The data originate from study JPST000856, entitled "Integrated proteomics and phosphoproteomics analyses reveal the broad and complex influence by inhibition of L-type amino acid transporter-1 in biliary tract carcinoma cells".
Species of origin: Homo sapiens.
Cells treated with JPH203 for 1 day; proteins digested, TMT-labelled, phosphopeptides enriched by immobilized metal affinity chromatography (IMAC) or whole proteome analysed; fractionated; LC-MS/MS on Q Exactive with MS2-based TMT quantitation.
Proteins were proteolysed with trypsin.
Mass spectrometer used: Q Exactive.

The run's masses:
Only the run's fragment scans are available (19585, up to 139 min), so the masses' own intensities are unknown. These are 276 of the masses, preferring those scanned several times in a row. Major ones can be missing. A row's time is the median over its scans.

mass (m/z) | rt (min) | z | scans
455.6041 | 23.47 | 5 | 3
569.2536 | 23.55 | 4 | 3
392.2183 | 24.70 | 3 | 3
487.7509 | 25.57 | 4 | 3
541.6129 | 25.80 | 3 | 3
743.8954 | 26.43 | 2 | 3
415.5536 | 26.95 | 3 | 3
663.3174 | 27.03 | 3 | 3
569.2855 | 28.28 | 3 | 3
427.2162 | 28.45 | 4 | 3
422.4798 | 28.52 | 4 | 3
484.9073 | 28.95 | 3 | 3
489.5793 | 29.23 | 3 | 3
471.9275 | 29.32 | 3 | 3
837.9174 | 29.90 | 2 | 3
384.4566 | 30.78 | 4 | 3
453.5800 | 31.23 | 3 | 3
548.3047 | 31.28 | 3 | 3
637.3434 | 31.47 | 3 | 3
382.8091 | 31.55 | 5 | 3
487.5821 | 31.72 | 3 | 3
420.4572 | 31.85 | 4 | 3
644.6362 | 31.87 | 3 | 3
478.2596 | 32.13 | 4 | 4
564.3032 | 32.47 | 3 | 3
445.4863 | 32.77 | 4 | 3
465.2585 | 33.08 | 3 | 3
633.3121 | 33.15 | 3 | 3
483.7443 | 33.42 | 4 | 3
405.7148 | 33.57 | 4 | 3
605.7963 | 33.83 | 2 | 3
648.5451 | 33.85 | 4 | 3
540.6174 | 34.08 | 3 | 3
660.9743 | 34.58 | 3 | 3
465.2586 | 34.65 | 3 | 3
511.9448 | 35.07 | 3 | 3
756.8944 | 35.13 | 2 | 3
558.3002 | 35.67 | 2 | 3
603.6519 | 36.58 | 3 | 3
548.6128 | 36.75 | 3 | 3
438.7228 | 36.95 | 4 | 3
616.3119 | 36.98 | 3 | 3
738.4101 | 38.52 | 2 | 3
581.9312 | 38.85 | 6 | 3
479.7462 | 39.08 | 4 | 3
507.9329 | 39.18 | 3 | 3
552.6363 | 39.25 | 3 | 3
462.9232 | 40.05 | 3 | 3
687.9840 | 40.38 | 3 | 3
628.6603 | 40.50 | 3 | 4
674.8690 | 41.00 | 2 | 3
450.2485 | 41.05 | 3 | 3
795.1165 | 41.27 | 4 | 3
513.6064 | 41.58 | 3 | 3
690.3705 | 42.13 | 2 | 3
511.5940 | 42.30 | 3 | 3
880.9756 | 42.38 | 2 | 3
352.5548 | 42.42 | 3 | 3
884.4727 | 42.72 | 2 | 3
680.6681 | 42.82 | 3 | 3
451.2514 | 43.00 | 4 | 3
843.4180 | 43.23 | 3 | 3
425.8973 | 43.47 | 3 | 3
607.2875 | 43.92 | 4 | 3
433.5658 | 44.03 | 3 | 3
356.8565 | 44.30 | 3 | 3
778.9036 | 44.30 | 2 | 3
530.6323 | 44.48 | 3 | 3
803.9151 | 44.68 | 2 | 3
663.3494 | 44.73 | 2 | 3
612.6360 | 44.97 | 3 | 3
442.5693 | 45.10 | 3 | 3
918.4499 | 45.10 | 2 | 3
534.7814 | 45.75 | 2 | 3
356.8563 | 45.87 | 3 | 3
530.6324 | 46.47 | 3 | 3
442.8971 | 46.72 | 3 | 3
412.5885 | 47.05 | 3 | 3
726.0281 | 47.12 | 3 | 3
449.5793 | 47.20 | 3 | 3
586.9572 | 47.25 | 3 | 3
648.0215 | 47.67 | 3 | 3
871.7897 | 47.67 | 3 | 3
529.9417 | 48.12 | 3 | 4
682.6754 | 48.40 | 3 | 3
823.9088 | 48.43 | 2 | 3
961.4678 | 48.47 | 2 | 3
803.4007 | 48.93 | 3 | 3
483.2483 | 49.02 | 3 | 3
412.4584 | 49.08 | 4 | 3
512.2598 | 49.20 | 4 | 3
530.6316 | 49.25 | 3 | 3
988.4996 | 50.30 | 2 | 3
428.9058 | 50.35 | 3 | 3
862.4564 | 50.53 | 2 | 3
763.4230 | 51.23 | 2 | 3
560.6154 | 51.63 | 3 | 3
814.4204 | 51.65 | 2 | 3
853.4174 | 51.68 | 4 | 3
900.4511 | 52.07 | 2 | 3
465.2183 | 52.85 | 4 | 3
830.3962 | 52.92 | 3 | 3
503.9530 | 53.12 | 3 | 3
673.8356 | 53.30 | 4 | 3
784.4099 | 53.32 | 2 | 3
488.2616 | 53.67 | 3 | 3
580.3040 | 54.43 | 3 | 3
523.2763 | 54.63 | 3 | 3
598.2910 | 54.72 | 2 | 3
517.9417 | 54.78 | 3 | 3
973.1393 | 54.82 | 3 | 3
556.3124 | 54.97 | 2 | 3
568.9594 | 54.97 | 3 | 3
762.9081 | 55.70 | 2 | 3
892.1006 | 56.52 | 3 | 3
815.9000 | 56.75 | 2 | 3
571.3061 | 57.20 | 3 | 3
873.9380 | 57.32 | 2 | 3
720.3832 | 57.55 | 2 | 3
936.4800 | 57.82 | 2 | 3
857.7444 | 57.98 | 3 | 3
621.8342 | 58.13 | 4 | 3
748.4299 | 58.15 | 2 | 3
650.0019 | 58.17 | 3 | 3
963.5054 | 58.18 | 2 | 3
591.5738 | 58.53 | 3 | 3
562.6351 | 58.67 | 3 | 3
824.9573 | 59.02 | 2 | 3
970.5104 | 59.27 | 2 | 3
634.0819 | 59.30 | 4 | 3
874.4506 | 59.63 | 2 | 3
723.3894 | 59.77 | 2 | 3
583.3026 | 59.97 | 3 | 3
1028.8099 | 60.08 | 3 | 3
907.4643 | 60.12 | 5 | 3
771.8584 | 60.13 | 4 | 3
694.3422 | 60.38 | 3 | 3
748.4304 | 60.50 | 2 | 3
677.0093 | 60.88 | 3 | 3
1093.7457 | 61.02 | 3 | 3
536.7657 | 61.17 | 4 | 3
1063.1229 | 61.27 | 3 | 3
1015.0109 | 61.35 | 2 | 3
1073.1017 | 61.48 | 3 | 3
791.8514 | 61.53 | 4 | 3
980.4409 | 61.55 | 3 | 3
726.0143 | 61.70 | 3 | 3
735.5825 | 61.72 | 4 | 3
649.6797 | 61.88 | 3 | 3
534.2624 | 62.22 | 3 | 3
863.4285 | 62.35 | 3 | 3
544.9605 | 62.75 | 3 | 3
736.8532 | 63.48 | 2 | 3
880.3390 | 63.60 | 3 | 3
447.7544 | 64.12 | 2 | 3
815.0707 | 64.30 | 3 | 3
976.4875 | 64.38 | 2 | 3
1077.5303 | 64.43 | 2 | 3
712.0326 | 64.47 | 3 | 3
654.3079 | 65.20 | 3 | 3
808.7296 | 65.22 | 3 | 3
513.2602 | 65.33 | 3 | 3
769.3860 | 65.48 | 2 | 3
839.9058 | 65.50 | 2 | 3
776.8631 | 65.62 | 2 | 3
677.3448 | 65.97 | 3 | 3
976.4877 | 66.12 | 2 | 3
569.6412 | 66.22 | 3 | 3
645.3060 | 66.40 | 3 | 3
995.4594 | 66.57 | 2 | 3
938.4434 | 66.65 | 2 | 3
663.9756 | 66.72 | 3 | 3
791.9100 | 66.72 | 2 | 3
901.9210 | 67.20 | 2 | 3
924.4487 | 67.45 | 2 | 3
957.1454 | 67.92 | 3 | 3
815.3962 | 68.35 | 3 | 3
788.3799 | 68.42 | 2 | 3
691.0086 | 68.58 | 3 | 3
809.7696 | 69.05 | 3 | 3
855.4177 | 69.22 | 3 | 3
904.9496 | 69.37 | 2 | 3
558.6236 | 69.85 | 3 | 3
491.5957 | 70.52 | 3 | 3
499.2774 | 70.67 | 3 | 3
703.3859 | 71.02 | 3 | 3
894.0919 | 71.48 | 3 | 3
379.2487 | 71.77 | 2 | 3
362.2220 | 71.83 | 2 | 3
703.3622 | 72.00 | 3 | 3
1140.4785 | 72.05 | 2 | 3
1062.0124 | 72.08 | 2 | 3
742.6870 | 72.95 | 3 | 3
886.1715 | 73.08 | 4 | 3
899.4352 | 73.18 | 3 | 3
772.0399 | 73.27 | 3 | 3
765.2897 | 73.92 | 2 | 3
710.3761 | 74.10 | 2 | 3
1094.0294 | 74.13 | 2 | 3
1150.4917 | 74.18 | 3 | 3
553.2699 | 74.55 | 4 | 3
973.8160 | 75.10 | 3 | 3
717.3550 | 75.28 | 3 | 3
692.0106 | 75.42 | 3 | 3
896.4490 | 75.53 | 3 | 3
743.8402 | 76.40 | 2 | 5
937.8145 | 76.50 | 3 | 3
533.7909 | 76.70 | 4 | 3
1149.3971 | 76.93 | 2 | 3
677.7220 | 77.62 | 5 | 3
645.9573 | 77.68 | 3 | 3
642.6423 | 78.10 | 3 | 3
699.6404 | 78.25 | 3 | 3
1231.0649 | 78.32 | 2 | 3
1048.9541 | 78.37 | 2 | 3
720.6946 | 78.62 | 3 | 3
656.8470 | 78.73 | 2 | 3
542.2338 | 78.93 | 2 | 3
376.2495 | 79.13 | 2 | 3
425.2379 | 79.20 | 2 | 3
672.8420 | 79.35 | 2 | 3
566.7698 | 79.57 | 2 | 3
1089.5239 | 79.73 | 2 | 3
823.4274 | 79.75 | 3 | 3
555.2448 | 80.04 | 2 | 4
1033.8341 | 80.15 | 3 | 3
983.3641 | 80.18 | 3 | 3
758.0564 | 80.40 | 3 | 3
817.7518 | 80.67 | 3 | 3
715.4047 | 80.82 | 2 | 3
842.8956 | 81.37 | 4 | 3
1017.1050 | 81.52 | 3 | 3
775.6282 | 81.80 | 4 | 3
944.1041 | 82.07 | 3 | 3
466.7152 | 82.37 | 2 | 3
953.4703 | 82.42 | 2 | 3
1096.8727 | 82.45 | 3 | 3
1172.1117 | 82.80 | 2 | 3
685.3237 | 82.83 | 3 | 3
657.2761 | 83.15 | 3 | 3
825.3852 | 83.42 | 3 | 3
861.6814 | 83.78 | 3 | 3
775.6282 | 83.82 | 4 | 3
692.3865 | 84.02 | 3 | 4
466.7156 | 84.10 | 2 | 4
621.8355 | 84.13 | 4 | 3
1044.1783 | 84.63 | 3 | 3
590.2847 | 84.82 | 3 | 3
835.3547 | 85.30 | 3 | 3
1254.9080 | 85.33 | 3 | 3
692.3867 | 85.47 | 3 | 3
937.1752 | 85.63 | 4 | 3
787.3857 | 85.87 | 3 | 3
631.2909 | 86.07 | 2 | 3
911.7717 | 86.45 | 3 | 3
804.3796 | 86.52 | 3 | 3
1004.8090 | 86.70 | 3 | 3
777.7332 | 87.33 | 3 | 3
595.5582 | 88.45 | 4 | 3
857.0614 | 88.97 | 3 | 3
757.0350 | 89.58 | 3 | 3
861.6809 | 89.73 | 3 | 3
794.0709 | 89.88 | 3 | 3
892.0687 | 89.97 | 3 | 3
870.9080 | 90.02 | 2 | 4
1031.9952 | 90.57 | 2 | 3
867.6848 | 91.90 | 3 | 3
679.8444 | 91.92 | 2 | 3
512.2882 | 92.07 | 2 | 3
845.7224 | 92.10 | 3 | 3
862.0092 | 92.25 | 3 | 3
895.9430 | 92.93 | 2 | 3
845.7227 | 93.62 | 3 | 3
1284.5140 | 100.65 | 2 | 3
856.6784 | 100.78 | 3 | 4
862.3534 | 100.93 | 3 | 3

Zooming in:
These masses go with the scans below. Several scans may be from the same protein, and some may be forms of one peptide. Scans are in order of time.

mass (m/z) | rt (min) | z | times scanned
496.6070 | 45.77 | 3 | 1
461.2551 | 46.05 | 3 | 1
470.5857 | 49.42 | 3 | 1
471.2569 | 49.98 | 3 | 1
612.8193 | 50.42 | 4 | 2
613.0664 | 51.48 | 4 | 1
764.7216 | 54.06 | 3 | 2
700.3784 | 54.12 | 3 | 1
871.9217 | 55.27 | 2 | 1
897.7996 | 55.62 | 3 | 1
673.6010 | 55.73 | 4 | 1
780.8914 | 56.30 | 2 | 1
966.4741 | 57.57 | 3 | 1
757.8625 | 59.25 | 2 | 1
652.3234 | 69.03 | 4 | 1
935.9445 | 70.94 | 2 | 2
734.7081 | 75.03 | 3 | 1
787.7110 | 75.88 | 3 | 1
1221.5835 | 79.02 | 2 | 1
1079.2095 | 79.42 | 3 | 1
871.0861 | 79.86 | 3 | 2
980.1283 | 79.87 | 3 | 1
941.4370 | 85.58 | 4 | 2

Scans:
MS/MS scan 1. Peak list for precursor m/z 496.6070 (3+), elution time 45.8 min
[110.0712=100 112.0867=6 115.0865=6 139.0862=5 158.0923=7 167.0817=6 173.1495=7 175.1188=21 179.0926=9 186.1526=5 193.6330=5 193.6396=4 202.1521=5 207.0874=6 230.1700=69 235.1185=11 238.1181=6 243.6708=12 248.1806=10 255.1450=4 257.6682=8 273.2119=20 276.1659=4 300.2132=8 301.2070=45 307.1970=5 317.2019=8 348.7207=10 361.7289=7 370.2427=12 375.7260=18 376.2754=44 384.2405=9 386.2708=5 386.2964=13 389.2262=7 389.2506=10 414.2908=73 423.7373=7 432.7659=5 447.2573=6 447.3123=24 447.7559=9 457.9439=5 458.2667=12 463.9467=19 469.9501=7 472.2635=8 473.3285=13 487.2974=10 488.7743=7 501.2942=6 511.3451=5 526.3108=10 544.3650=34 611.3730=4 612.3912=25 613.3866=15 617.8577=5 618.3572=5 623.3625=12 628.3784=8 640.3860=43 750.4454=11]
Plausible peptides:
1) (tmt)-RQLS(ph)APHITR: 0.99
Peak labels: [(110.0712, "H immonium"), (112.0867, "R-NH3 immonium"), (158.0923, "y_1-NH3"), (175.1188, "y_1"), (193.6396, "b_1 2+"), (230.1700, "whole tag"), (255.1450, "y_4-NH3 2+"), (257.6682, "b_2 2+"), (276.1659, "y_2"), (348.7207, "b_4-H3PO4 2+"), (384.2405, "b_5-H3PO4 2+"), (386.2708, "b_1"), (389.2506, "y_3"), (432.7659, "b_6-H3PO4 2+"), (463.9467, "parent-H3PO4 3+"), (501.2942, "b_7-H3PO4 2+"), (526.3108, "y_4"), (623.3625, "y_5")]

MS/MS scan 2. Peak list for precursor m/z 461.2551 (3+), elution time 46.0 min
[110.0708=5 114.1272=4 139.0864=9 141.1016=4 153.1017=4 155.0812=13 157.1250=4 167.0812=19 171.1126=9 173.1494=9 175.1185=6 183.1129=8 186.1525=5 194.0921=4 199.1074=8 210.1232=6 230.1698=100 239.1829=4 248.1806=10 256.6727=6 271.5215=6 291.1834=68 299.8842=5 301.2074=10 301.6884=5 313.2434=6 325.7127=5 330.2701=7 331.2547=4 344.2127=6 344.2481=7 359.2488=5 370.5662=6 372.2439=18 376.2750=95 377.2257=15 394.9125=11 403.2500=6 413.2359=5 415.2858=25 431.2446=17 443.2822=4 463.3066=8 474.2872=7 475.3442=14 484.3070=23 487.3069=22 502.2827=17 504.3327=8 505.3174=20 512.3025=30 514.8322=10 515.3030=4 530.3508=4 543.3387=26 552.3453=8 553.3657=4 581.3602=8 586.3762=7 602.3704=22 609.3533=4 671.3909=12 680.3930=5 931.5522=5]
Plausible peptides: not identified

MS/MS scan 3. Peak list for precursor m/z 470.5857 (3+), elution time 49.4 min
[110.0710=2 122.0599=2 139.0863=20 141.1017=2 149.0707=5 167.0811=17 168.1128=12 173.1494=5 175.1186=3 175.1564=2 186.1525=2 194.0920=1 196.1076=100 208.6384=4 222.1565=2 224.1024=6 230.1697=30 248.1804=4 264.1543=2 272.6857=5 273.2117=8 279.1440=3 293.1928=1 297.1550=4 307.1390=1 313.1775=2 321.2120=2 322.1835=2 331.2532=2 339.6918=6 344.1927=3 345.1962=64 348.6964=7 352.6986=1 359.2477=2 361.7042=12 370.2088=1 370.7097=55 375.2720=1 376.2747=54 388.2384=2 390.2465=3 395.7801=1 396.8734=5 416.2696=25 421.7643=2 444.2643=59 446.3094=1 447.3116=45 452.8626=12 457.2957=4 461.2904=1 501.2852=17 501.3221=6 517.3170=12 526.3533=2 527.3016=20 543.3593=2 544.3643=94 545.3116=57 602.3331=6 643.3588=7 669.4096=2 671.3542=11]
Plausible peptides:
1) (tmt)-DVTGS(ph)PPAK(tmt): 0.99
Peak labels: [(230.1697, "whole tag"), (272.6857, "y_3 2+"), (321.2120, "y_4 2+"), (345.1962, "b_1"), (359.2477, "y_1-NH3"), (376.2747, "y_1"), (416.2696, "a_2"), (444.2643, "b_2"), (447.3116, "y_2"), (517.3170, "a_3"), (526.3533, "y_3-H2O"), (527.3016, "b_3-H2O"), (544.3643, "y_3"), (545.3116, "b_3"), (602.3331, "b_4"), (671.3542, "b_5-H3PO4")]

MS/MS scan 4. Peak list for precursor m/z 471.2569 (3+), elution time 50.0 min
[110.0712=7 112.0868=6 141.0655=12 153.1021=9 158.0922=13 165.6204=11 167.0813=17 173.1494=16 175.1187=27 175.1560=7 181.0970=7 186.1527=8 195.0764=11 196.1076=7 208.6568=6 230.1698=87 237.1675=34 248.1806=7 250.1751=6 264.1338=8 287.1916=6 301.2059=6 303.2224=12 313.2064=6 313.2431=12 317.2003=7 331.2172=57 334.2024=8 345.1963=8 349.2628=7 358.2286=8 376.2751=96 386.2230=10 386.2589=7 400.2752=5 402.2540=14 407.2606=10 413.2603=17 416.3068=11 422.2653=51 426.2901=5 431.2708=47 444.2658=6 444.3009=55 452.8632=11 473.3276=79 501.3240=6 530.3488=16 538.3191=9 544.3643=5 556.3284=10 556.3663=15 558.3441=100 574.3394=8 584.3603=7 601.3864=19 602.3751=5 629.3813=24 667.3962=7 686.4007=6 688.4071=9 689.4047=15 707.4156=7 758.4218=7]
Plausible peptides:
1) (tmt)-TLNAET(ph)PK(tmt): 0.99
Peak labels: [(230.1698, "whole tag"), (237.1675, "y_2 2+"), (303.2224, "a_1"), (331.2172, "b_1"), (376.2751, "y_1"), (416.3068, "a_2"), (426.2901, "b_2-H2O"), (444.3009, "b_2"), (473.3276, "y_2"), (530.3488, "a_3"), (556.3663, "y_3-H3PO4"), (558.3441, "b_3"), (601.3864, "a_4"), (629.3813, "b_4"), (758.4218, "b_5")]

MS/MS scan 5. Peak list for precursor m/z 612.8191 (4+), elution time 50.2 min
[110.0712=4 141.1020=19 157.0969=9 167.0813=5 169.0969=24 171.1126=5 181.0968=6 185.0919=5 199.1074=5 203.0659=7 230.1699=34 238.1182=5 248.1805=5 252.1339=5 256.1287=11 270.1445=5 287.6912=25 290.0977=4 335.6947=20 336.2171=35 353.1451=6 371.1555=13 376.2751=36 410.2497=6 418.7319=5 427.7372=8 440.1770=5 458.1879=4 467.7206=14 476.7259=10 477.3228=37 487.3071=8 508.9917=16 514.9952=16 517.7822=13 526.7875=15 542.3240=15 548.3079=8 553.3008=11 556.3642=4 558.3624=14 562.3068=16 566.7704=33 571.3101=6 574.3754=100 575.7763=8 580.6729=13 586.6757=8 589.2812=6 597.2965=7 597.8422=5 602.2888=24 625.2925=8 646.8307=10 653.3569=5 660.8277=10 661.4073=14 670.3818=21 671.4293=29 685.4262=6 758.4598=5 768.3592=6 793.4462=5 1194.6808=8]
Plausible peptides:
1) (tmt)-RSS(ph)QPSPTAVPASDSPPTK(tmt): 0.50
2) (tmt)-RS(ph)SQPSPTAVPASDSPPTK(tmt): 0.45
Peak labels, assuming the first: [(141.1020, "internal-PA-CO"), (157.0969, "internal-PS-CO"), (167.0813, "internal-PS-H2O"), (169.0969, "internal-PA"), (171.1126, "internal-AV"), (181.0968, "internal-PT-H2O"), (185.0919, "internal-PS"), (199.1074, "internal-PT"), (203.0659, "internal-SD"), (230.1699, "whole tag"), (238.1182, "internal-PAS-H2O"), (252.1339, "internal-PTA-H2O"), (256.1287, "internal-PAS"), (270.1445, "internal-PTA"), (287.6912, "y_3 2+"), (290.0977, "internal-SDS"), (335.6947, "b_4-H3PO4 2+"), (336.2171, "y_4 2+"), (371.1555, "internal-PASD"), (376.2751, "y_1"), (427.7372, "b_6-H3PO4 2+"), (458.1879, "internal-PASDS"), (467.7206, "b_6-H2O 2+"), (476.7259, "b_6 2+"), (477.3228, "y_2"), (526.7875, "b_8-H3PO4 2+"), (542.3240, "b_3-H3PO4"), (553.3008, "internal-PSPTAV"), (556.3642, "y_3-H2O"), (562.3068, "b_9-H3PO4 2+"), (566.7704, "b_8-H2O 2+"), (574.3754, "y_3"), (575.7763, "b_8 2+"), (602.2888, "b_9-H2O 2+"), (660.8277, "b_10 2+"), (670.3818, "b_4-H3PO4"), (671.4293, "y_4"), (758.4598, "y_5"), (768.3592, "b_4")]

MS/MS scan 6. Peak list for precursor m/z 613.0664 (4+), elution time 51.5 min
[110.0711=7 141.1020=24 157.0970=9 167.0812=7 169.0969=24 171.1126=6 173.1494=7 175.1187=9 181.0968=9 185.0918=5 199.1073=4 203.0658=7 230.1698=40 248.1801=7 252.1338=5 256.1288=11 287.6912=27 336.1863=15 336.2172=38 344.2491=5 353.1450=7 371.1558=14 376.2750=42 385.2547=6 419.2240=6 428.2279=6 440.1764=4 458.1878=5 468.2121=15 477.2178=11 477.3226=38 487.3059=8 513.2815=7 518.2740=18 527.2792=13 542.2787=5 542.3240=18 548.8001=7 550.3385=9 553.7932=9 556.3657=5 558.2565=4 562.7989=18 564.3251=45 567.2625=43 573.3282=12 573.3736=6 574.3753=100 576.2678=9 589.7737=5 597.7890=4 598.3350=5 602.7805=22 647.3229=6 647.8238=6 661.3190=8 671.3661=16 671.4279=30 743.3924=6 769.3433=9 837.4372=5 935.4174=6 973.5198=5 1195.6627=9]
Plausible peptides:
1) (tmt)-RSSQPS(ph)PTAVPASDSPPTK(tmt) as its M+1 isotope: 0.40
2) (tmt)-RSSQPSPTAVPASDS(ph)PPTK(tmt) as its M+1 isotope: 0.15
3) anything else: 0.45
Peak labels, assuming the first: [(141.1020, "internal-PA-CO"), (157.0970, "internal-SP-CO"), (167.0812, "internal-SP-H2O"), (169.0969, "internal-PA"), (171.1126, "internal-AV"), (181.0968, "internal-PT-H2O"), (185.0918, "internal-SP"), (199.1073, "internal-PT"), (203.0658, "internal-SD"), (230.1698, "whole tag"), (256.1288, "internal-PAS"), (287.6912, "y_3 2+"), (336.1863, "b_4-NH3 2+"), (336.2172, "y_4 2+"), (371.1558, "internal-PASD"), (376.2750, "y_1"), (458.1878, "internal-PASDS"), (468.2121, "b_6-NH3 2+"), (477.3226, "y_2"), (542.3240, "b_3-H2O"), (556.3657, "y_3-H2O"), (567.2625, "b_8-NH3 2+"), (574.3753, "y_3"), (602.7805, "b_9-NH3 2+"), (671.3661, "b_4-NH3"), (671.4279, "y_4"), (935.4174, "b_6-NH3")]

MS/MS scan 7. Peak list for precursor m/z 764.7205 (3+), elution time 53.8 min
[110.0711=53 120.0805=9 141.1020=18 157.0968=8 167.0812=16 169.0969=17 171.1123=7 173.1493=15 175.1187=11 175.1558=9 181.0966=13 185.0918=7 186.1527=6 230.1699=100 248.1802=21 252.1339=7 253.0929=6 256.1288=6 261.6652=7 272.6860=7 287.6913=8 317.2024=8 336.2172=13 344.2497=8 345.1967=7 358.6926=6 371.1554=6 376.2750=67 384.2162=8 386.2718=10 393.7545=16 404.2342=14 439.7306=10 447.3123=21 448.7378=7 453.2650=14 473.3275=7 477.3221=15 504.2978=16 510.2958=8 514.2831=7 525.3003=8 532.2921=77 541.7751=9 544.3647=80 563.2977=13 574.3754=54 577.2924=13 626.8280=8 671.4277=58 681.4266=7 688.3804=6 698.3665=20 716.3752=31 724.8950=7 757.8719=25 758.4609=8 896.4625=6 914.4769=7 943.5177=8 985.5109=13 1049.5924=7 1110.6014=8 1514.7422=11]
Plausible peptides:
1) (tmt)-SSQPSPTAVPAS(ph)DSPPTK(tmt): 0.85
2) (tmt)-SSQPSPTAVPASDS(ph)PPTK(tmt): 0.15
Peak labels, assuming the first: [(230.1699, "whole tag"), (287.6913, "y_3 2+"), (317.2024, "b_1"), (336.2172, "y_4 2+"), (376.2750, "y_1"), (404.2342, "b_2"), (477.3221, "y_2"), (504.2978, "a_3"), (514.2831, "b_3-H2O"), (532.2921, "b_3"), (574.3754, "y_3"), (671.4277, "y_4"), (688.3804, "a_5"), (698.3665, "b_5-H2O"), (716.3752, "b_5"), (758.4609, "y_5"), (896.4625, "b_7-H2O"), (914.4769, "b_7"), (985.5109, "b_8"), (1110.6014, "y_9-H3PO4")]

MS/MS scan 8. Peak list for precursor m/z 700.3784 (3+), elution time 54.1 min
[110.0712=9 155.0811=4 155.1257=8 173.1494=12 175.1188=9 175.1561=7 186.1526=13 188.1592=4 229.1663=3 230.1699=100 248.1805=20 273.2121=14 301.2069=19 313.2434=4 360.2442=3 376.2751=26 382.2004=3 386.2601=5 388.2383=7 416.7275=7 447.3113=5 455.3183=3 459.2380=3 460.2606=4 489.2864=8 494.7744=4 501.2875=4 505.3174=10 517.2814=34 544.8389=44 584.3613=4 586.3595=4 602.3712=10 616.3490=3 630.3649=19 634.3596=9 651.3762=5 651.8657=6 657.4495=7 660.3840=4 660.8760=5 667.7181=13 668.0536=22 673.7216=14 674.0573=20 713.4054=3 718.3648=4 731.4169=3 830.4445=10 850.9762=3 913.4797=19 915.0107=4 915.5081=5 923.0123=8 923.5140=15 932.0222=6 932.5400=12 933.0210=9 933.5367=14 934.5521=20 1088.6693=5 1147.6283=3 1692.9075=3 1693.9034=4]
Plausible peptides:
1) (tmt)-ASELAET(ph)PK(tmt)EEK(tmt): 0.99
Peak labels: [(230.1699, "whole tag"), (273.2121, "a_1"), (301.2069, "b_1"), (360.2442, "a_2"), (376.2751, "y_1"), (388.2383, "b_2"), (489.2864, "a_3"), (505.3174, "y_2"), (517.2814, "b_3"), (544.8389, "y_5 2+"), (584.3613, "internal-PK(tmt)E"), (586.3595, "y_6-H3PO4 2+"), (602.3712, "a_4"), (616.3490, "y_3-H2O"), (630.3649, "b_4"), (634.3596, "y_3"), (667.7181, "parent-H3PO4 3+"), (668.0536, "parent-H3PO4 3+ M+1"), (713.4054, "internal-PK(tmt)EE"), (830.4445, "b_6"), (850.9762, "y_11-H3PO4 2+"), (913.4797, "b_7-H3PO4"), (1088.6693, "y_5")]

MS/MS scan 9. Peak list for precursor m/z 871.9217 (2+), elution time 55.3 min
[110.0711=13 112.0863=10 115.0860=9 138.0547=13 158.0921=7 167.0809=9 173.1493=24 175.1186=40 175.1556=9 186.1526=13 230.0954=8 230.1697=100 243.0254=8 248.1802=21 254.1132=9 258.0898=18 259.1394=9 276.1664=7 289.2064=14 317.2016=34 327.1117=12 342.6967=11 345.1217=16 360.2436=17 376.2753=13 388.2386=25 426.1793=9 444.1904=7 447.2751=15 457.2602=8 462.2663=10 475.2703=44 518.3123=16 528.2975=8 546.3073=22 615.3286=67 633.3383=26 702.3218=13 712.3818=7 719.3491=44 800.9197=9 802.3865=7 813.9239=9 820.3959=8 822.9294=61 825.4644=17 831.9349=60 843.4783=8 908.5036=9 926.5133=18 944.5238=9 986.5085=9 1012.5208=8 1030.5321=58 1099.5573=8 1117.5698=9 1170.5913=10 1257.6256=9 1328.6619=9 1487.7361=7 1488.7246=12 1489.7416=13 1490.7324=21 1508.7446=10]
Plausible peptides:
1) (tmt)-SASAS(ph)PLTPC(cam)SVTR: 0.75
2) (tmt)-SASASPLT(ph)PC(cam)SVTR: 0.20
Peak labels, assuming the first: [(112.0863, "R-NH3 immonium"), (158.0921, "y_1-NH3"), (175.1186, "y_1"), (230.0954, "internal-PC(cam)-CO"), (230.1697, "whole tag"), (258.0898, "internal-PC(cam)"), (259.1394, "y_2-NH3"), (276.1664, "y_2"), (289.2064, "a_1"), (317.2016, "b_1"), (327.1117, "internal-PC(cam)S-H2O"), (345.1217, "internal-PC(cam)S"), (360.2436, "a_2"), (388.2386, "b_2"), (444.1904, "internal-PC(cam)SV"), (447.2751, "a_3"), (457.2602, "b_3-H2O"), (462.2663, "y_4"), (475.2703, "b_3"), (518.3123, "a_4"), (528.2975, "b_4-H2O"), (546.3073, "b_4"), (615.3286, "b_5-H3PO4"), (702.3218, "y_6-NH3"), (712.3818, "b_6-H3PO4"), (719.3491, "y_6"), (802.3865, "y_7-H2O"), (820.3959, "y_7"), (822.9294, "parent-H3PO4 2+"), (825.4644, "b_7-H3PO4"), (926.5133, "b_8-H3PO4"), (1012.5208, "y_9-H2O"), (1030.5321, "y_9"), (1099.5573, "y_10-H3PO4"), (1170.5913, "y_11-H3PO4"), (1257.6256, "y_12-H3PO4"), (1328.6619, "y_13-H3PO4")]

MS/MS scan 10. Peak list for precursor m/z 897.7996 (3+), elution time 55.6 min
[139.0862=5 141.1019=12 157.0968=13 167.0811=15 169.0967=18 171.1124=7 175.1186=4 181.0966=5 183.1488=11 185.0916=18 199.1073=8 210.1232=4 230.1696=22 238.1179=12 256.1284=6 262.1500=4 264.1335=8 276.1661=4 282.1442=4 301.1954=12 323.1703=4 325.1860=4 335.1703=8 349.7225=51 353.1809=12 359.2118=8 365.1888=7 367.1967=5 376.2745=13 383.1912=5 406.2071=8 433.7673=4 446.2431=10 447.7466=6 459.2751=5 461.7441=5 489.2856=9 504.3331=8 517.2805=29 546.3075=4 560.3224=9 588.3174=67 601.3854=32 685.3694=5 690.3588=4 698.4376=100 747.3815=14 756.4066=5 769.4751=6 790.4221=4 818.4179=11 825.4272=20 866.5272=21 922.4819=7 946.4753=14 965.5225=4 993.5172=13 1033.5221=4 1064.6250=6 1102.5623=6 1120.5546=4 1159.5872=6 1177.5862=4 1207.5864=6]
Plausible peptides:
1) (tmt)-ESAAPAS(ph)PAPSPAPSPTPAPPQK(tmt): 0.98
Peak labels: [(141.1019, "internal-AP-CO"), (157.0968, "internal-PS-CO"), (167.0811, "internal-PS-H2O"), (169.0967, "internal-AP"), (171.1124, "internal-PT-CO"), (181.0966, "internal-PT-H2O"), (185.0916, "internal-PS"), (199.1073, "internal-PT"), (230.1696, "whole tag"), (238.1179, "internal-APS-H2O"), (256.1284, "internal-APS"), (264.1335, "internal-PSP-H2O"), (282.1442, "internal-PSP"), (301.1954, "y_3 2+"), (323.1703, "internal-PPQ"), (349.7225, "y_4 2+"), (353.1809, "internal-PAPS"), (359.2118, "b_1"), (367.1967, "internal-PTPA"), (376.2745, "y_1"), (383.1912, "internal-PSPT"), (433.7673, "y_6 2+"), (446.2431, "b_2"), (489.2856, "a_3"), (504.3331, "y_2"), (517.2805, "b_3"), (560.3224, "a_4"), (588.3174, "b_4"), (601.3854, "y_3"), (685.3694, "b_5"), (698.4376, "y_4"), (756.4066, "b_6"), (769.4751, "y_5"), (825.4272, "b_7-H3PO4"), (866.5272, "y_6"), (922.4819, "b_8-H3PO4"), (993.5172, "b_9-H3PO4"), (1064.6250, "y_8")]

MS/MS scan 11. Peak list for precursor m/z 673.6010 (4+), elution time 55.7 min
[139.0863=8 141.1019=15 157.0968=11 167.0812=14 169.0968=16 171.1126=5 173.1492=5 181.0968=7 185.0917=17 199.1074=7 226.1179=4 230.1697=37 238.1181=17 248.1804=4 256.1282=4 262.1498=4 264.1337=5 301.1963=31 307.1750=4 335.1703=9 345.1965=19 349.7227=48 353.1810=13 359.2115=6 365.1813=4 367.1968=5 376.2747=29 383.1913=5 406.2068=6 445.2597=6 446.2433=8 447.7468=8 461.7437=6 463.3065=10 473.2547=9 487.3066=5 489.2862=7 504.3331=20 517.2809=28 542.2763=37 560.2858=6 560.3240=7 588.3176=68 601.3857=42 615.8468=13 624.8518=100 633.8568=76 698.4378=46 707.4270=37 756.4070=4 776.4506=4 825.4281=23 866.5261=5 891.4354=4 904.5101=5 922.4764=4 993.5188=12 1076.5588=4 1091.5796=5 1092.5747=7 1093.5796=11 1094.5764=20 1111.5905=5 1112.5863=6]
Same neutral mass as scan 10, in a different charge state and at about the same time. Recurring here: that scan's b_6, y_1, y_2, y_3, y_3 2+, y_4, y_4 2+ and y_6.
Plausible peptides:
1) (tmt)-ESAAPAS(ph)PAPSPAPSPTPAPPQK(tmt): 0.95
Peak labels: [(141.1019, "internal-AP-CO"), (157.0968, "internal-PS-CO"), (167.0812, "internal-PS-H2O"), (169.0968, "internal-AP"), (171.1126, "internal-PT-CO"), (181.0968, "internal-PT-H2O"), (185.0917, "internal-PS"), (199.1074, "internal-PT"), (226.1179, "internal-PQ"), (230.1697, "whole tag"), (238.1181, "internal-APS-H2O"), (256.1282, "internal-APS"), (301.1963, "y_3 2+"), (349.7227, "y_4 2+"), (353.1810, "internal-PAPS"), (359.2115, "b_1"), (367.1968, "internal-PTPA"), (376.2747, "y_1"), (383.1913, "internal-PSPT"), (446.2433, "b_2"), (487.3066, "y_2-NH3"), (489.2862, "a_3"), (504.3331, "y_2"), (517.2809, "b_3"), (560.3240, "a_4"), (588.3176, "b_4"), (601.3857, "y_3"), (698.4378, "y_4"), (756.4070, "b_6"), (825.4281, "b_7-H3PO4"), (866.5261, "y_6"), (922.4764, "b_8-H3PO4"), (993.5188, "b_9-H3PO4")]

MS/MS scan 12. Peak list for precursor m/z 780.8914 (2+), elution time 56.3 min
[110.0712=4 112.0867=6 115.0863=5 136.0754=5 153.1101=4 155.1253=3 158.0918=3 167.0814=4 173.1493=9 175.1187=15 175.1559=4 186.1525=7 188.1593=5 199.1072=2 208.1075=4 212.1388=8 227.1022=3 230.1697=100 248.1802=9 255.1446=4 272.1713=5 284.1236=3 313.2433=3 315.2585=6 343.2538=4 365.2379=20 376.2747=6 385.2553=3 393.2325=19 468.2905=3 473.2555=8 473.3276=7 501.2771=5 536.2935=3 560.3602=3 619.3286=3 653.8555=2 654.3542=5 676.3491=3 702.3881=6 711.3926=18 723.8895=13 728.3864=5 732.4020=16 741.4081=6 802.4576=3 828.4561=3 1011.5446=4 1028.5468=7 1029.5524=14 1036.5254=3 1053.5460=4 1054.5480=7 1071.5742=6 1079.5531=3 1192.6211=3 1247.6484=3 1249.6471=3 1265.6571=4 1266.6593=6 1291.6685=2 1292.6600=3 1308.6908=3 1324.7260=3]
Plausible peptides:
1) (tmt)-YPEGYRT(ph)LPR: 0.95
Peak labels: [(112.0867, "R-NH3 immonium"), (136.0754, "Y immonium"), (158.0918, "y_1-NH3"), (175.1187, "y_1"), (230.1697, "whole tag"), (255.1446, "y_2-NH3"), (272.1713, "y_2"), (365.2379, "a_1"), (385.2553, "y_3"), (393.2325, "b_1"), (468.2905, "y_4-H3PO4"), (619.3286, "b_3"), (676.3491, "b_4")]

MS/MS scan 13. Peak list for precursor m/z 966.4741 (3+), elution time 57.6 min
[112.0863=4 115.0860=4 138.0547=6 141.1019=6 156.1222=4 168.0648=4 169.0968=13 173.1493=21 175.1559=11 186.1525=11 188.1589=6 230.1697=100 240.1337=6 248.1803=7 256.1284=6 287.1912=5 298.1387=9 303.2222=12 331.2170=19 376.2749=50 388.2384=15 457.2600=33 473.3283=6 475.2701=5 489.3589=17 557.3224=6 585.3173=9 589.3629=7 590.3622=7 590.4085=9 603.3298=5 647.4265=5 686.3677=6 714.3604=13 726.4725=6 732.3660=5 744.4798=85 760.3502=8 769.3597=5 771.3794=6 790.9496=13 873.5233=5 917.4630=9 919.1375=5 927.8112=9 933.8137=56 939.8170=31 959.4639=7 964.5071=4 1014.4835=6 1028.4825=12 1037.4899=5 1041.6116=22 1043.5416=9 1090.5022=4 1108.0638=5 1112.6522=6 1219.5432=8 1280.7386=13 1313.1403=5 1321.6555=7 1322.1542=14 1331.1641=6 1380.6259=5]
Plausible peptides:
1) (tmt)-TGS(ph)QEGTSMEGSRPAAPAEPGTLK(tmt): 0.50
2) (tmt)-TGSQEGT(ph)SMEGSRPAAPAEPGTLK(tmt): 0.40
3) (tmt)-TGSQEGTS(ph)MEGSRPAAPAEPGTLK(tmt): 0.05
Peak labels, assuming the first: [(112.0863, "R-NH3 immonium"), (141.1019, "internal-PA-CO"), (169.0968, "internal-PA"), (230.1697, "whole tag"), (240.1337, "internal-PAA"), (256.1284, "internal-PGT"), (287.1912, "y_3-NH3 2+"), (298.1387, "internal-PAE"), (303.2222, "a_1"), (331.2170, "b_1"), (376.2749, "y_1"), (388.2384, "b_2"), (457.2600, "b_3-H3PO4"), (489.3589, "y_2"), (585.3173, "b_4-H3PO4"), (590.4085, "y_3"), (647.4265, "y_4"), (714.3604, "b_5-H3PO4"), (726.4725, "y_5-H2O"), (744.4798, "y_5"), (760.3502, "b_13-H3PO4 2+"), (771.3794, "b_6-H3PO4"), (790.9496, "y_14 2+"), (873.5233, "y_6"), (933.8137, "parent-H3PO4 3+"), (959.4639, "b_8-H3PO4"), (964.5071, "y_17 2+"), (1028.4825, "b_19-H3PO4 2+"), (1041.6116, "y_8"), (1043.5416, "y_19 2+"), (1090.5022, "b_9-H3PO4"), (1108.0638, "y_20 2+"), (1112.6522, "y_9"), (1219.5432, "b_10-H3PO4"), (1280.7386, "y_11")]

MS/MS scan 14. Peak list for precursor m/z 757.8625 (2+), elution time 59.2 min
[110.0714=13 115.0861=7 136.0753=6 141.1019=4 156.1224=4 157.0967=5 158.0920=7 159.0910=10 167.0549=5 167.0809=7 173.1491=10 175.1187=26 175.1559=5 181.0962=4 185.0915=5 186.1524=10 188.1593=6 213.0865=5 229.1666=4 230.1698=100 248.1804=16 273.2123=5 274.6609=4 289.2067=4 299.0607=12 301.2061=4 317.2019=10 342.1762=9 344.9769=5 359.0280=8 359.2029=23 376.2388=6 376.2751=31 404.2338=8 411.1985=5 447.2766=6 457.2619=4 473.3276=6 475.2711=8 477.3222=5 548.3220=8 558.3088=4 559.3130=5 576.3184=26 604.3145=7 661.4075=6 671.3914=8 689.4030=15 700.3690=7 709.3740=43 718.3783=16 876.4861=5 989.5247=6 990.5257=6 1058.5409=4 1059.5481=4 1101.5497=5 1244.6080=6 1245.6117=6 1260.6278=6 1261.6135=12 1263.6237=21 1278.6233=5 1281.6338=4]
Plausible peptides:
1) (tmt)-SSATLWNS(ph)PSR: 0.99
Peak labels: [(158.0920, "y_1-NH3"), (159.0910, "W immonium"), (175.1187, "y_1"), (230.1698, "whole tag"), (289.2067, "a_1"), (317.2019, "b_1"), (342.1762, "y_3-NH3"), (359.2029, "y_3"), (376.2388, "a_2"), (404.2338, "b_2"), (447.2766, "a_3"), (457.2619, "b_3-H2O"), (475.2711, "b_3"), (548.3220, "a_4"), (558.3088, "b_4-H2O"), (576.3184, "b_4"), (661.4075, "a_5"), (671.3914, "b_5-H2O"), (689.4030, "b_5"), (989.5247, "b_7"), (990.5257, "b_7 M+1"), (1058.5409, "b_8-H3PO4"), (1059.5481, "b_8-H3PO4 M+1")]

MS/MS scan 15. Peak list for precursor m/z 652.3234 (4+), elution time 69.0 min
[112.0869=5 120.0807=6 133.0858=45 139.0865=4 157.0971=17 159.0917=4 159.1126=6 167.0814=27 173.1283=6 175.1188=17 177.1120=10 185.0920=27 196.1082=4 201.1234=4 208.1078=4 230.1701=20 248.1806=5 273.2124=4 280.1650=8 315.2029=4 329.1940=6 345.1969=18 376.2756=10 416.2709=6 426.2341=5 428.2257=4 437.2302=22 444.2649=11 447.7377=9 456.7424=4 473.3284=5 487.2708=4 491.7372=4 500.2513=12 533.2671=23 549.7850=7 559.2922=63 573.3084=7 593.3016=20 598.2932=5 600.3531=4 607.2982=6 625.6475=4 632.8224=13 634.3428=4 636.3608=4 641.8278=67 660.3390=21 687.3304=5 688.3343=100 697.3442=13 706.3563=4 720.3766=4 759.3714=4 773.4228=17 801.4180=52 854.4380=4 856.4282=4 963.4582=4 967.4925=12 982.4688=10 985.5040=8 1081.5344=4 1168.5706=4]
Plausible peptides:
1) (tmt)-DVDELPSLQPSVGS(ph)PSRPSSSR: 0.99
Peak labels: [(112.0869, "R-NH3 immonium"), (157.0971, "internal-VG"), (167.0814, "internal-PS-H2O"), (173.1283, "internal-SL-CO"), (175.1188, "y_1"), (185.0920, "internal-PS"), (201.1234, "internal-SL"), (230.1701, "whole tag"), (345.1969, "b_1"), (416.2709, "a_2"), (426.2341, "internal-PSLQ"), (428.2257, "y_8-H2O 2+"), (437.2302, "y_8 2+"), (444.2649, "b_2"), (500.2513, "y_10-H3PO4 2+"), (533.2671, "y_5"), (549.7850, "y_11-H3PO4 2+"), (559.2922, "b_3"), (593.3016, "y_12-H3PO4 2+"), (641.8278, "y_13-H3PO4 2+"), (660.3390, "a_4"), (688.3343, "b_4"), (759.3714, "y_7-NH3"), (773.4228, "a_5"), (801.4180, "b_5"), (854.4380, "y_17-H3PO4 2+"), (856.4282, "y_8-NH3"), (967.4925, "b_7-H2O"), (985.5040, "b_7")]

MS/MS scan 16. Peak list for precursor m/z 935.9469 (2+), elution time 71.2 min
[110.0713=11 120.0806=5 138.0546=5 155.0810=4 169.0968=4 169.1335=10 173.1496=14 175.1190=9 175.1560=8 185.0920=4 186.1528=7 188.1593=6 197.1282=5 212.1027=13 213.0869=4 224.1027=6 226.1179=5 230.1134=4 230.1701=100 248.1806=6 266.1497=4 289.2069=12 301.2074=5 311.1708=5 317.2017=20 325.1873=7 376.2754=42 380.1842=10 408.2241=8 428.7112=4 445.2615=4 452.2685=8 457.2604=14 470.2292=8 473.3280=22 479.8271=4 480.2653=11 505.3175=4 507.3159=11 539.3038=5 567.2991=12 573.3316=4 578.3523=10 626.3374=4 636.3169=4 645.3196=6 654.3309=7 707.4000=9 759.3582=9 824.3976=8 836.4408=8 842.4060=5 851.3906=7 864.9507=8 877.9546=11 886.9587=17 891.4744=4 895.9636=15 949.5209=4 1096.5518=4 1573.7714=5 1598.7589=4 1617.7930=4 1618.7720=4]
Plausible peptides:
1) (tmt)-SYSSTS(ph)IEEAMK(tmt): 0.50
2) (tmt)-SYSST(ph)SIEEAMK(tmt): 0.45
Peak labels, assuming the first: [(230.1701, "whole tag"), (289.2069, "a_1"), (317.2017, "b_1"), (376.2754, "y_1"), (452.2685, "a_2"), (480.2653, "b_2"), (507.3159, "y_2"), (539.3038, "a_3"), (567.2991, "b_3"), (578.3523, "y_3"), (626.3374, "a_4"), (636.3169, "b_4-H2O"), (654.3309, "b_4"), (707.4000, "y_4"), (824.3976, "b_6-H3PO4"), (836.4408, "y_5"), (886.9587, "parent-H3PO4 2+"), (949.5209, "y_6")]

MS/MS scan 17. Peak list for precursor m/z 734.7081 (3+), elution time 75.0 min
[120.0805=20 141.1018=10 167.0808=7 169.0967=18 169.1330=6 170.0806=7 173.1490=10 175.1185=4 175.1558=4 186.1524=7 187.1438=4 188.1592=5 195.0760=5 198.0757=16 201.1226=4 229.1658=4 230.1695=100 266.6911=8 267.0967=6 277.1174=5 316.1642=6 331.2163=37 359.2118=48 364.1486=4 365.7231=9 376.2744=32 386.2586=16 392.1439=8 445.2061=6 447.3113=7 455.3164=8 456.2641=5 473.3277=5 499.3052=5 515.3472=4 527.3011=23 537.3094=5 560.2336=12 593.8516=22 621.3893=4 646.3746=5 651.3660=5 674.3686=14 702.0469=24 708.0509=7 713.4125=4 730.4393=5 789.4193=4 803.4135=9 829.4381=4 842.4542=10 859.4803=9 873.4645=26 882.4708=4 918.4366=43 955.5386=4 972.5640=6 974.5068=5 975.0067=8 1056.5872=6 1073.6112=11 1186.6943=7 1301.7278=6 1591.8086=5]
Plausible peptides:
1) (tmt)-EPAFEDITLES(ph)ERK(tmt): 0.99
Peak labels: [(120.0805, "F immonium"), (141.1018, "internal-PA-CO"), (169.0967, "internal-PA"), (230.1695, "whole tag"), (266.6911, "y_2 2+"), (277.1174, "internal-FE"), (316.1642, "internal-PAF"), (331.2163, "y_3 2+"), (359.2118, "b_1"), (365.7231, "y_4-H3PO4 2+"), (376.2744, "y_1"), (392.1439, "internal-FED"), (445.2061, "internal-PAFE"), (456.2641, "b_2"), (499.3052, "a_3"), (515.3472, "y_2-NH3"), (527.3011, "b_3"), (537.3094, "y_7-H3PO4 2+"), (560.2336, "internal-PAFED"), (593.8516, "y_8-H3PO4 2+"), (646.3746, "a_4"), (651.3660, "y_9-H3PO4 2+"), (674.3686, "b_4"), (702.0469, "parent-H3PO4 3+"), (730.4393, "y_4-H3PO4"), (789.4193, "y_11-H3PO4 2+"), (803.4135, "b_5"), (859.4803, "y_5-H3PO4"), (873.4645, "y_13-H3PO4 2+"), (918.4366, "b_6"), (972.5640, "y_6-H3PO4"), (1073.6112, "y_7-H3PO4"), (1186.6943, "y_8-H3PO4"), (1301.7278, "y_9-H3PO4")]

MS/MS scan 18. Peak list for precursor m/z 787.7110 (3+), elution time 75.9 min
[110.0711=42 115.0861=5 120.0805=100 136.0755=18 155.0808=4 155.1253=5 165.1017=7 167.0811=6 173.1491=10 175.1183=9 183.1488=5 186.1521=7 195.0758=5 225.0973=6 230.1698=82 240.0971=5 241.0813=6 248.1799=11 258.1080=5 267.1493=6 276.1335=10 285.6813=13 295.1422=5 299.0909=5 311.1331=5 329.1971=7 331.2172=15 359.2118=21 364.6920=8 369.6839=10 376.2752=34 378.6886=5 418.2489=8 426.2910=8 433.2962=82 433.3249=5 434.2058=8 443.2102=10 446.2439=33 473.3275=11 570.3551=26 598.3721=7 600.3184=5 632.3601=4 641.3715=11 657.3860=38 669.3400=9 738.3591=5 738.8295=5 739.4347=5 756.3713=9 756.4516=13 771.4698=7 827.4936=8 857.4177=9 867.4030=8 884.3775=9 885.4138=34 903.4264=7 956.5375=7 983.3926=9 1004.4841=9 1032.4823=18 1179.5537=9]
Plausible peptides:
1) (tmt)-ESPGS(ph)SEFFQEAVSHGK(tmt): 0.55
2) (tmt)-ESPGSS(ph)EFFQEAVSHGK(tmt): 0.40
Peak labels, assuming the first: [(110.0711, "H immonium"), (120.0805, "F immonium"), (155.0808, "internal-PG"), (225.0973, "internal-SH"), (230.1698, "whole tag"), (240.0971, "internal-QE-H2O"), (258.1080, "internal-QE"), (267.1493, "internal-FF-CO"), (276.1335, "internal-FQ"), (285.6813, "y_3 2+"), (295.1422, "internal-FF"), (329.1971, "y_4 2+"), (331.2172, "a_1"), (359.2118, "b_1"), (376.2752, "y_1"), (418.2489, "a_2"), (433.2962, "y_2"), (446.2439, "b_2"), (570.3551, "y_3"), (600.3184, "b_4"), (657.3860, "y_4"), (669.3400, "b_5-H3PO4"), (739.4347, "y_5-NH3"), (756.3713, "b_6-H3PO4"), (756.4516, "y_5"), (827.4936, "y_6"), (885.4138, "b_7-H3PO4"), (956.5375, "y_7"), (983.3926, "b_7"), (1032.4823, "b_8-H3PO4"), (1179.5537, "b_9-H3PO4")]

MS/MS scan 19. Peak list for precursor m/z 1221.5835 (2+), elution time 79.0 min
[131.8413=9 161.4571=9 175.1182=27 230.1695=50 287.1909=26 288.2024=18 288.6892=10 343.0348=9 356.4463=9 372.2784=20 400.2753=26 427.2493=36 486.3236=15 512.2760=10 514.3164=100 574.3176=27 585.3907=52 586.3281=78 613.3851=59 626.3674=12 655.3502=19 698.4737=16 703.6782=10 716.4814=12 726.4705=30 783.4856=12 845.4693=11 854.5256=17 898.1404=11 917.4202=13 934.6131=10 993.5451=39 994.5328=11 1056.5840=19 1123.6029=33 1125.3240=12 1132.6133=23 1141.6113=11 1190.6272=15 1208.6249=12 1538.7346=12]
Plausible peptides:
1) (tmt)-GLNVIGASDQS(ph)PLQS(ph)PSNLR: 0.90
2) (tmt)-GLNVIGAS(ph)DQSPLQS(ph)PSNLR: 0.05
Peak labels, assuming the first: [(175.1182, "y_1"), (230.1695, "whole tag"), (287.1909, "b_1"), (288.2024, "y_2"), (372.2784, "a_2"), (400.2753, "b_2"), (486.3236, "a_3"), (514.3164, "b_3"), (585.3907, "a_4"), (586.3281, "y_5"), (613.3851, "b_4"), (655.3502, "y_6-H3PO4"), (698.4737, "a_5"), (726.4705, "b_5"), (783.4856, "b_6"), (854.5256, "b_7"), (993.5451, "y_9-H3PO4"), (1056.5840, "b_9")]

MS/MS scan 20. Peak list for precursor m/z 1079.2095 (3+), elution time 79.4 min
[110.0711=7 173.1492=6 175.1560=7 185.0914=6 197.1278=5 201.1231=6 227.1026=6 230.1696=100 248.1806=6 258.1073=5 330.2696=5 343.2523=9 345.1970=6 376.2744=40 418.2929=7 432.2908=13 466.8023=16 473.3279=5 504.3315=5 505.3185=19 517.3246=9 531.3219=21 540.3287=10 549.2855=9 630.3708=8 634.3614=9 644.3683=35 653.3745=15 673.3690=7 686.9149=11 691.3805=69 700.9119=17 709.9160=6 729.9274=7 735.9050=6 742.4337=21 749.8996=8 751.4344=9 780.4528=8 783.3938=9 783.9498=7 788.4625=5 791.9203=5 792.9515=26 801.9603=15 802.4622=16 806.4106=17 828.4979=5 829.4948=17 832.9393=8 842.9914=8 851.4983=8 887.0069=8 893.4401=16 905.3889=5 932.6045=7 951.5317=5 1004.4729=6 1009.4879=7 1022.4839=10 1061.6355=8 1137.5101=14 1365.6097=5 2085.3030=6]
Plausible peptides:
1) (tmt)-LYK(tmt)SEPELT(ph)TVAEVDESN(deam)GEEK(tmt): 0.90
Peak labels: [(201.1231, "internal-TV"), (227.1026, "internal-EP"), (230.1696, "whole tag"), (343.2523, "b_1"), (376.2744, "y_1"), (432.2908, "b_3 2+"), (466.8023, "b_4-H2O 2+"), (505.3185, "y_2"), (531.3219, "b_5-H2O 2+"), (540.3287, "b_5 2+"), (634.3614, "y_3"), (644.3683, "b_7-H2O 2+"), (653.3745, "b_7 2+"), (673.3690, "y_4-H2O"), (691.3805, "y_4"), (700.9119, "b_8-H2O 2+"), (709.9160, "b_8 2+"), (751.4344, "b_9-H3PO4 2+"), (801.9603, "b_10-H3PO4 2+"), (802.4622, "b_10-H3PO4 2+ M+1"), (806.4106, "y_5"), (851.4983, "b_11-H3PO4 2+"), (887.0069, "b_12-H3PO4 2+"), (893.4401, "y_6"), (932.6045, "b_4-H2O"), (951.5317, "b_13-H3PO4 2+"), (1004.4729, "y_7-H2O"), (1022.4839, "y_7"), (1061.6355, "b_5-H2O"), (1137.5101, "y_8"), (1365.6097, "y_10")]

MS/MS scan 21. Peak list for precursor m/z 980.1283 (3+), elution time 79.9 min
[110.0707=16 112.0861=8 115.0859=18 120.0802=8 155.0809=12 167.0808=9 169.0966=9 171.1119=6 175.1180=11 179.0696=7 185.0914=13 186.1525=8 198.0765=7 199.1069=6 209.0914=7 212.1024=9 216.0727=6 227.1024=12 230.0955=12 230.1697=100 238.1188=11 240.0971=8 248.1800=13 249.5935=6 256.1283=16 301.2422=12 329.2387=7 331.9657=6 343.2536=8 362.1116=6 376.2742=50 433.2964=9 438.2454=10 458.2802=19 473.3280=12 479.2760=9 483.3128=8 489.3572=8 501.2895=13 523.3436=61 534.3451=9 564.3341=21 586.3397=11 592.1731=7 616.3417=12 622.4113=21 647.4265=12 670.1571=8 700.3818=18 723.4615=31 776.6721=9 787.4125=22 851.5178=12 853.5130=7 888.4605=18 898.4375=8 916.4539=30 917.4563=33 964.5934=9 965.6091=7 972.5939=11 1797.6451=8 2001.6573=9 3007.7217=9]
Plausible peptides:
1) (tmt)-VEQNSEPC(cam)AGSSSES(ph)DLQTVFK(tmt) as its M+1 isotope: 0.25
2) (tmt)-VEQNSEPC(cam)AGS(ph)SSESDLQTVFK(tmt) as its M+1 isotope: 0.25
3) (tmt)-VEQNSEPC(cam)AGSS(ph)SESDLQTVFK(tmt) as its M+1 isotope: 0.25
4) (tmt)-VEQNSEPC(cam)AGSSS(ph)ESDLQTVFK(tmt) as its M+1 isotope: 0.20
Peak labels, assuming the first: [(120.0802, "F immonium"), (230.1697, "whole tag"), (301.2422, "a_1"), (329.2387, "b_1"), (376.2742, "y_1"), (458.2802, "b_2"), (523.3436, "y_2"), (586.3397, "b_3"), (622.4113, "y_3"), (700.3818, "b_4"), (723.4615, "y_4"), (787.4125, "b_5"), (851.5178, "y_5"), (888.4605, "a_6"), (898.4375, "b_6-H2O"), (916.4539, "b_6"), (917.4563, "b_6 M+1"), (964.5934, "y_6")]

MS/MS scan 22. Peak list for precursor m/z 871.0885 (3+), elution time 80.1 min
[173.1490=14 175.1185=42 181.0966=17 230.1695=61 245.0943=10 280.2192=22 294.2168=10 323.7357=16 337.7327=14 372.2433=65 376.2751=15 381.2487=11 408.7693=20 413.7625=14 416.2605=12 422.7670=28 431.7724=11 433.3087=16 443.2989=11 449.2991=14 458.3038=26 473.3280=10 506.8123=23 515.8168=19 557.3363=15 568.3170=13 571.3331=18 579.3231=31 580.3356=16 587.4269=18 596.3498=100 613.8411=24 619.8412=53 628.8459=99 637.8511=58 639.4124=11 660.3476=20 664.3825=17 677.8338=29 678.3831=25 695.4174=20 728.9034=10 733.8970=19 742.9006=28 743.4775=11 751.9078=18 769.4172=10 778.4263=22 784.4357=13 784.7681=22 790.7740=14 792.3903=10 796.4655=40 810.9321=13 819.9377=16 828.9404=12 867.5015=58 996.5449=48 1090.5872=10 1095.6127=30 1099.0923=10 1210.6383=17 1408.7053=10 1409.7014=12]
Plausible peptides:
1) (tmt)-K(tmt)SS(ph)TVSEDVEAT(ph)VPM(ox)LQR: 0.45
2) (tmt)-K(tmt)SSTVS(ph)EDVEAT(ph)VPM(ox)LQR: 0.30
3) (tmt)-K(tmt)SST(ph)VSEDVEAT(ph)VPM(ox)LQR: 0.20
Peak labels, assuming the first: [(175.1185, "y_1"), (230.1695, "whole tag"), (294.2168, "b_1 2+"), (337.7327, "b_2 2+"), (372.2433, "b_3-H3PO4 2+"), (416.2605, "y_3"), (422.7670, "b_4-H3PO4 2+"), (515.8168, "b_6-H3PO4 2+"), (580.3356, "b_7-H3PO4 2+"), (587.4269, "b_1"), (596.3498, "y_5-CH4SO"), (637.8511, "b_8-H3PO4 2+"), (660.3476, "y_5"), (677.8338, "b_8-H2O 2+"), (695.4174, "y_6-CH4SO"), (743.4775, "b_3-H3PO4"), (751.9078, "b_10-H3PO4 2+")]

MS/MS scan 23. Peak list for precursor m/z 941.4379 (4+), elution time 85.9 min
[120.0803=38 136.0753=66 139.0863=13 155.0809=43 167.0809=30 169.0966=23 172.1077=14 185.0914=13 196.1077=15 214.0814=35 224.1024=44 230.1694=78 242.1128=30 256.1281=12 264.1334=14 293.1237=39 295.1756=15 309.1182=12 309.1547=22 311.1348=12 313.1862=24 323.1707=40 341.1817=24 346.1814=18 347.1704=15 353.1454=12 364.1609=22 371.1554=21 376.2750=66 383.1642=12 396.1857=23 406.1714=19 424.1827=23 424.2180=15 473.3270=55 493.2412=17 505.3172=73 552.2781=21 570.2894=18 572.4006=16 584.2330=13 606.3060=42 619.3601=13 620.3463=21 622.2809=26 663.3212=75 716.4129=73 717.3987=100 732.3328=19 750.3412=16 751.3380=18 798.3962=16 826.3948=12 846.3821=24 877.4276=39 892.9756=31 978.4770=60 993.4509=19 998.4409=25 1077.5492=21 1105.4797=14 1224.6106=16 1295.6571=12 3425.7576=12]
Plausible peptides: none found

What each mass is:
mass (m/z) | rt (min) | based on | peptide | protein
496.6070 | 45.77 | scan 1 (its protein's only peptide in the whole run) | (tmt)-RQLS(ph)APHITR | FAM83G (rests on one peptide)
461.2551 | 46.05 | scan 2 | not assigned | -
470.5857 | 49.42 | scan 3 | (tmt)-DVTGS(ph)PPAK(tmt) | ZNF217
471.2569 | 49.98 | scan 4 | (tmt)-TLNAET(ph)PK(tmt) | MEPCE
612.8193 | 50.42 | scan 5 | (tmt)-RSS(ph)QPSPTAVPASDSPPTK(tmt) (site uncertain) | MAP7D1
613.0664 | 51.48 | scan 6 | (tmt)-RSSQPS(ph)PTAVPASDSPPTK(tmt) as its M+1 isotope (only a guess) | MAP7D1, if the peptide is right
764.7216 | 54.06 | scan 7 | (tmt)-SSQPSPTAVPAS(ph)DSPPTK(tmt) (site uncertain) | MAP7D1
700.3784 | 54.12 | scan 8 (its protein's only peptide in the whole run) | (tmt)-ASELAET(ph)PK(tmt)EEK(tmt) | TUT1 (rests on one peptide)
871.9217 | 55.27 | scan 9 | (tmt)-SASAS(ph)PLTPC(cam)SVTR (site uncertain) | MAP7D1
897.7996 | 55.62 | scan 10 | (tmt)-ESAAPAS(ph)PAPSPAPSPTPAPPQK(tmt) | MAP7D1
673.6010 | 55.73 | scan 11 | (tmt)-ESAAPAS(ph)PAPSPAPSPTPAPPQK(tmt) | MAP7D1
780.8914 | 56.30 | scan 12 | (tmt)-YPEGYRT(ph)LPR | PLEKHA5
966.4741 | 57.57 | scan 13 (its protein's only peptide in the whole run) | (tmt)-TGS(ph)QEGTSMEGSRPAAPAEPGTLK(tmt) (site uncertain) | HID1 (rests on one peptide)
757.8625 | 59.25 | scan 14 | (tmt)-SSATLWNS(ph)PSR | MAP7D1
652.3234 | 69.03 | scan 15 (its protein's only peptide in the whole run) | (tmt)-DVDELPSLQPSVGS(ph)PSRPSSSR | STRN (rests on one peptide)
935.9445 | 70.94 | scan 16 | (tmt)-SYSSTS(ph)IEEAMK(tmt) (site uncertain) | REPS2
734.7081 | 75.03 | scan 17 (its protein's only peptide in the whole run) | (tmt)-EPAFEDITLES(ph)ERK(tmt) | PRPF40A (rests on one peptide)
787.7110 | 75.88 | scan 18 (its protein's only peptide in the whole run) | (tmt)-ESPGS(ph)SEFFQEAVSHGK(tmt) (site uncertain) | MIER1 (rests on one peptide)
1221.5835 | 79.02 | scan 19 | (tmt)-GLNVIGASDQS(ph)PLQS(ph)PSNLR (site uncertain) | PLEKHA5
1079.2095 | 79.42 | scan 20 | (tmt)-LYK(tmt)SEPELT(ph)TVAEVDESN(deam)GEEK(tmt) | PLEKHA5
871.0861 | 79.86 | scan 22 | (tmt)-K(tmt)SS(ph)TVSEDVEAT(ph)VPM(ox)LQR (site uncertain) | LRRC8A
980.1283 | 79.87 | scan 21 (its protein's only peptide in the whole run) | (tmt)-VEQNSEPC(cam)AGSSSES(ph)DLQTVFK(tmt) as its M+1 isotope (site uncertain) | UBR7 (rests on one peptide)
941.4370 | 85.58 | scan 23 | not assigned | -

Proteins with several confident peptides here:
- Scans 5, 7, 9, 10, 11 and 14: 5 peptides of MAP7 domain-containing protein 1 (MAP7D1, Q3KQU3). These scans cover residues 111-129, 273-283, 364-377 and 538-560 of its 841 residues. Scan 6 may belong here too.
- Scans 12, 19 and 20: 3 peptides of Pleckstrin homology domain-containing family A member 5 (PLEKHA5, Q9HAU0). These scans cover residues 454-463, 806-827 and 923-942 of its 1116 residues.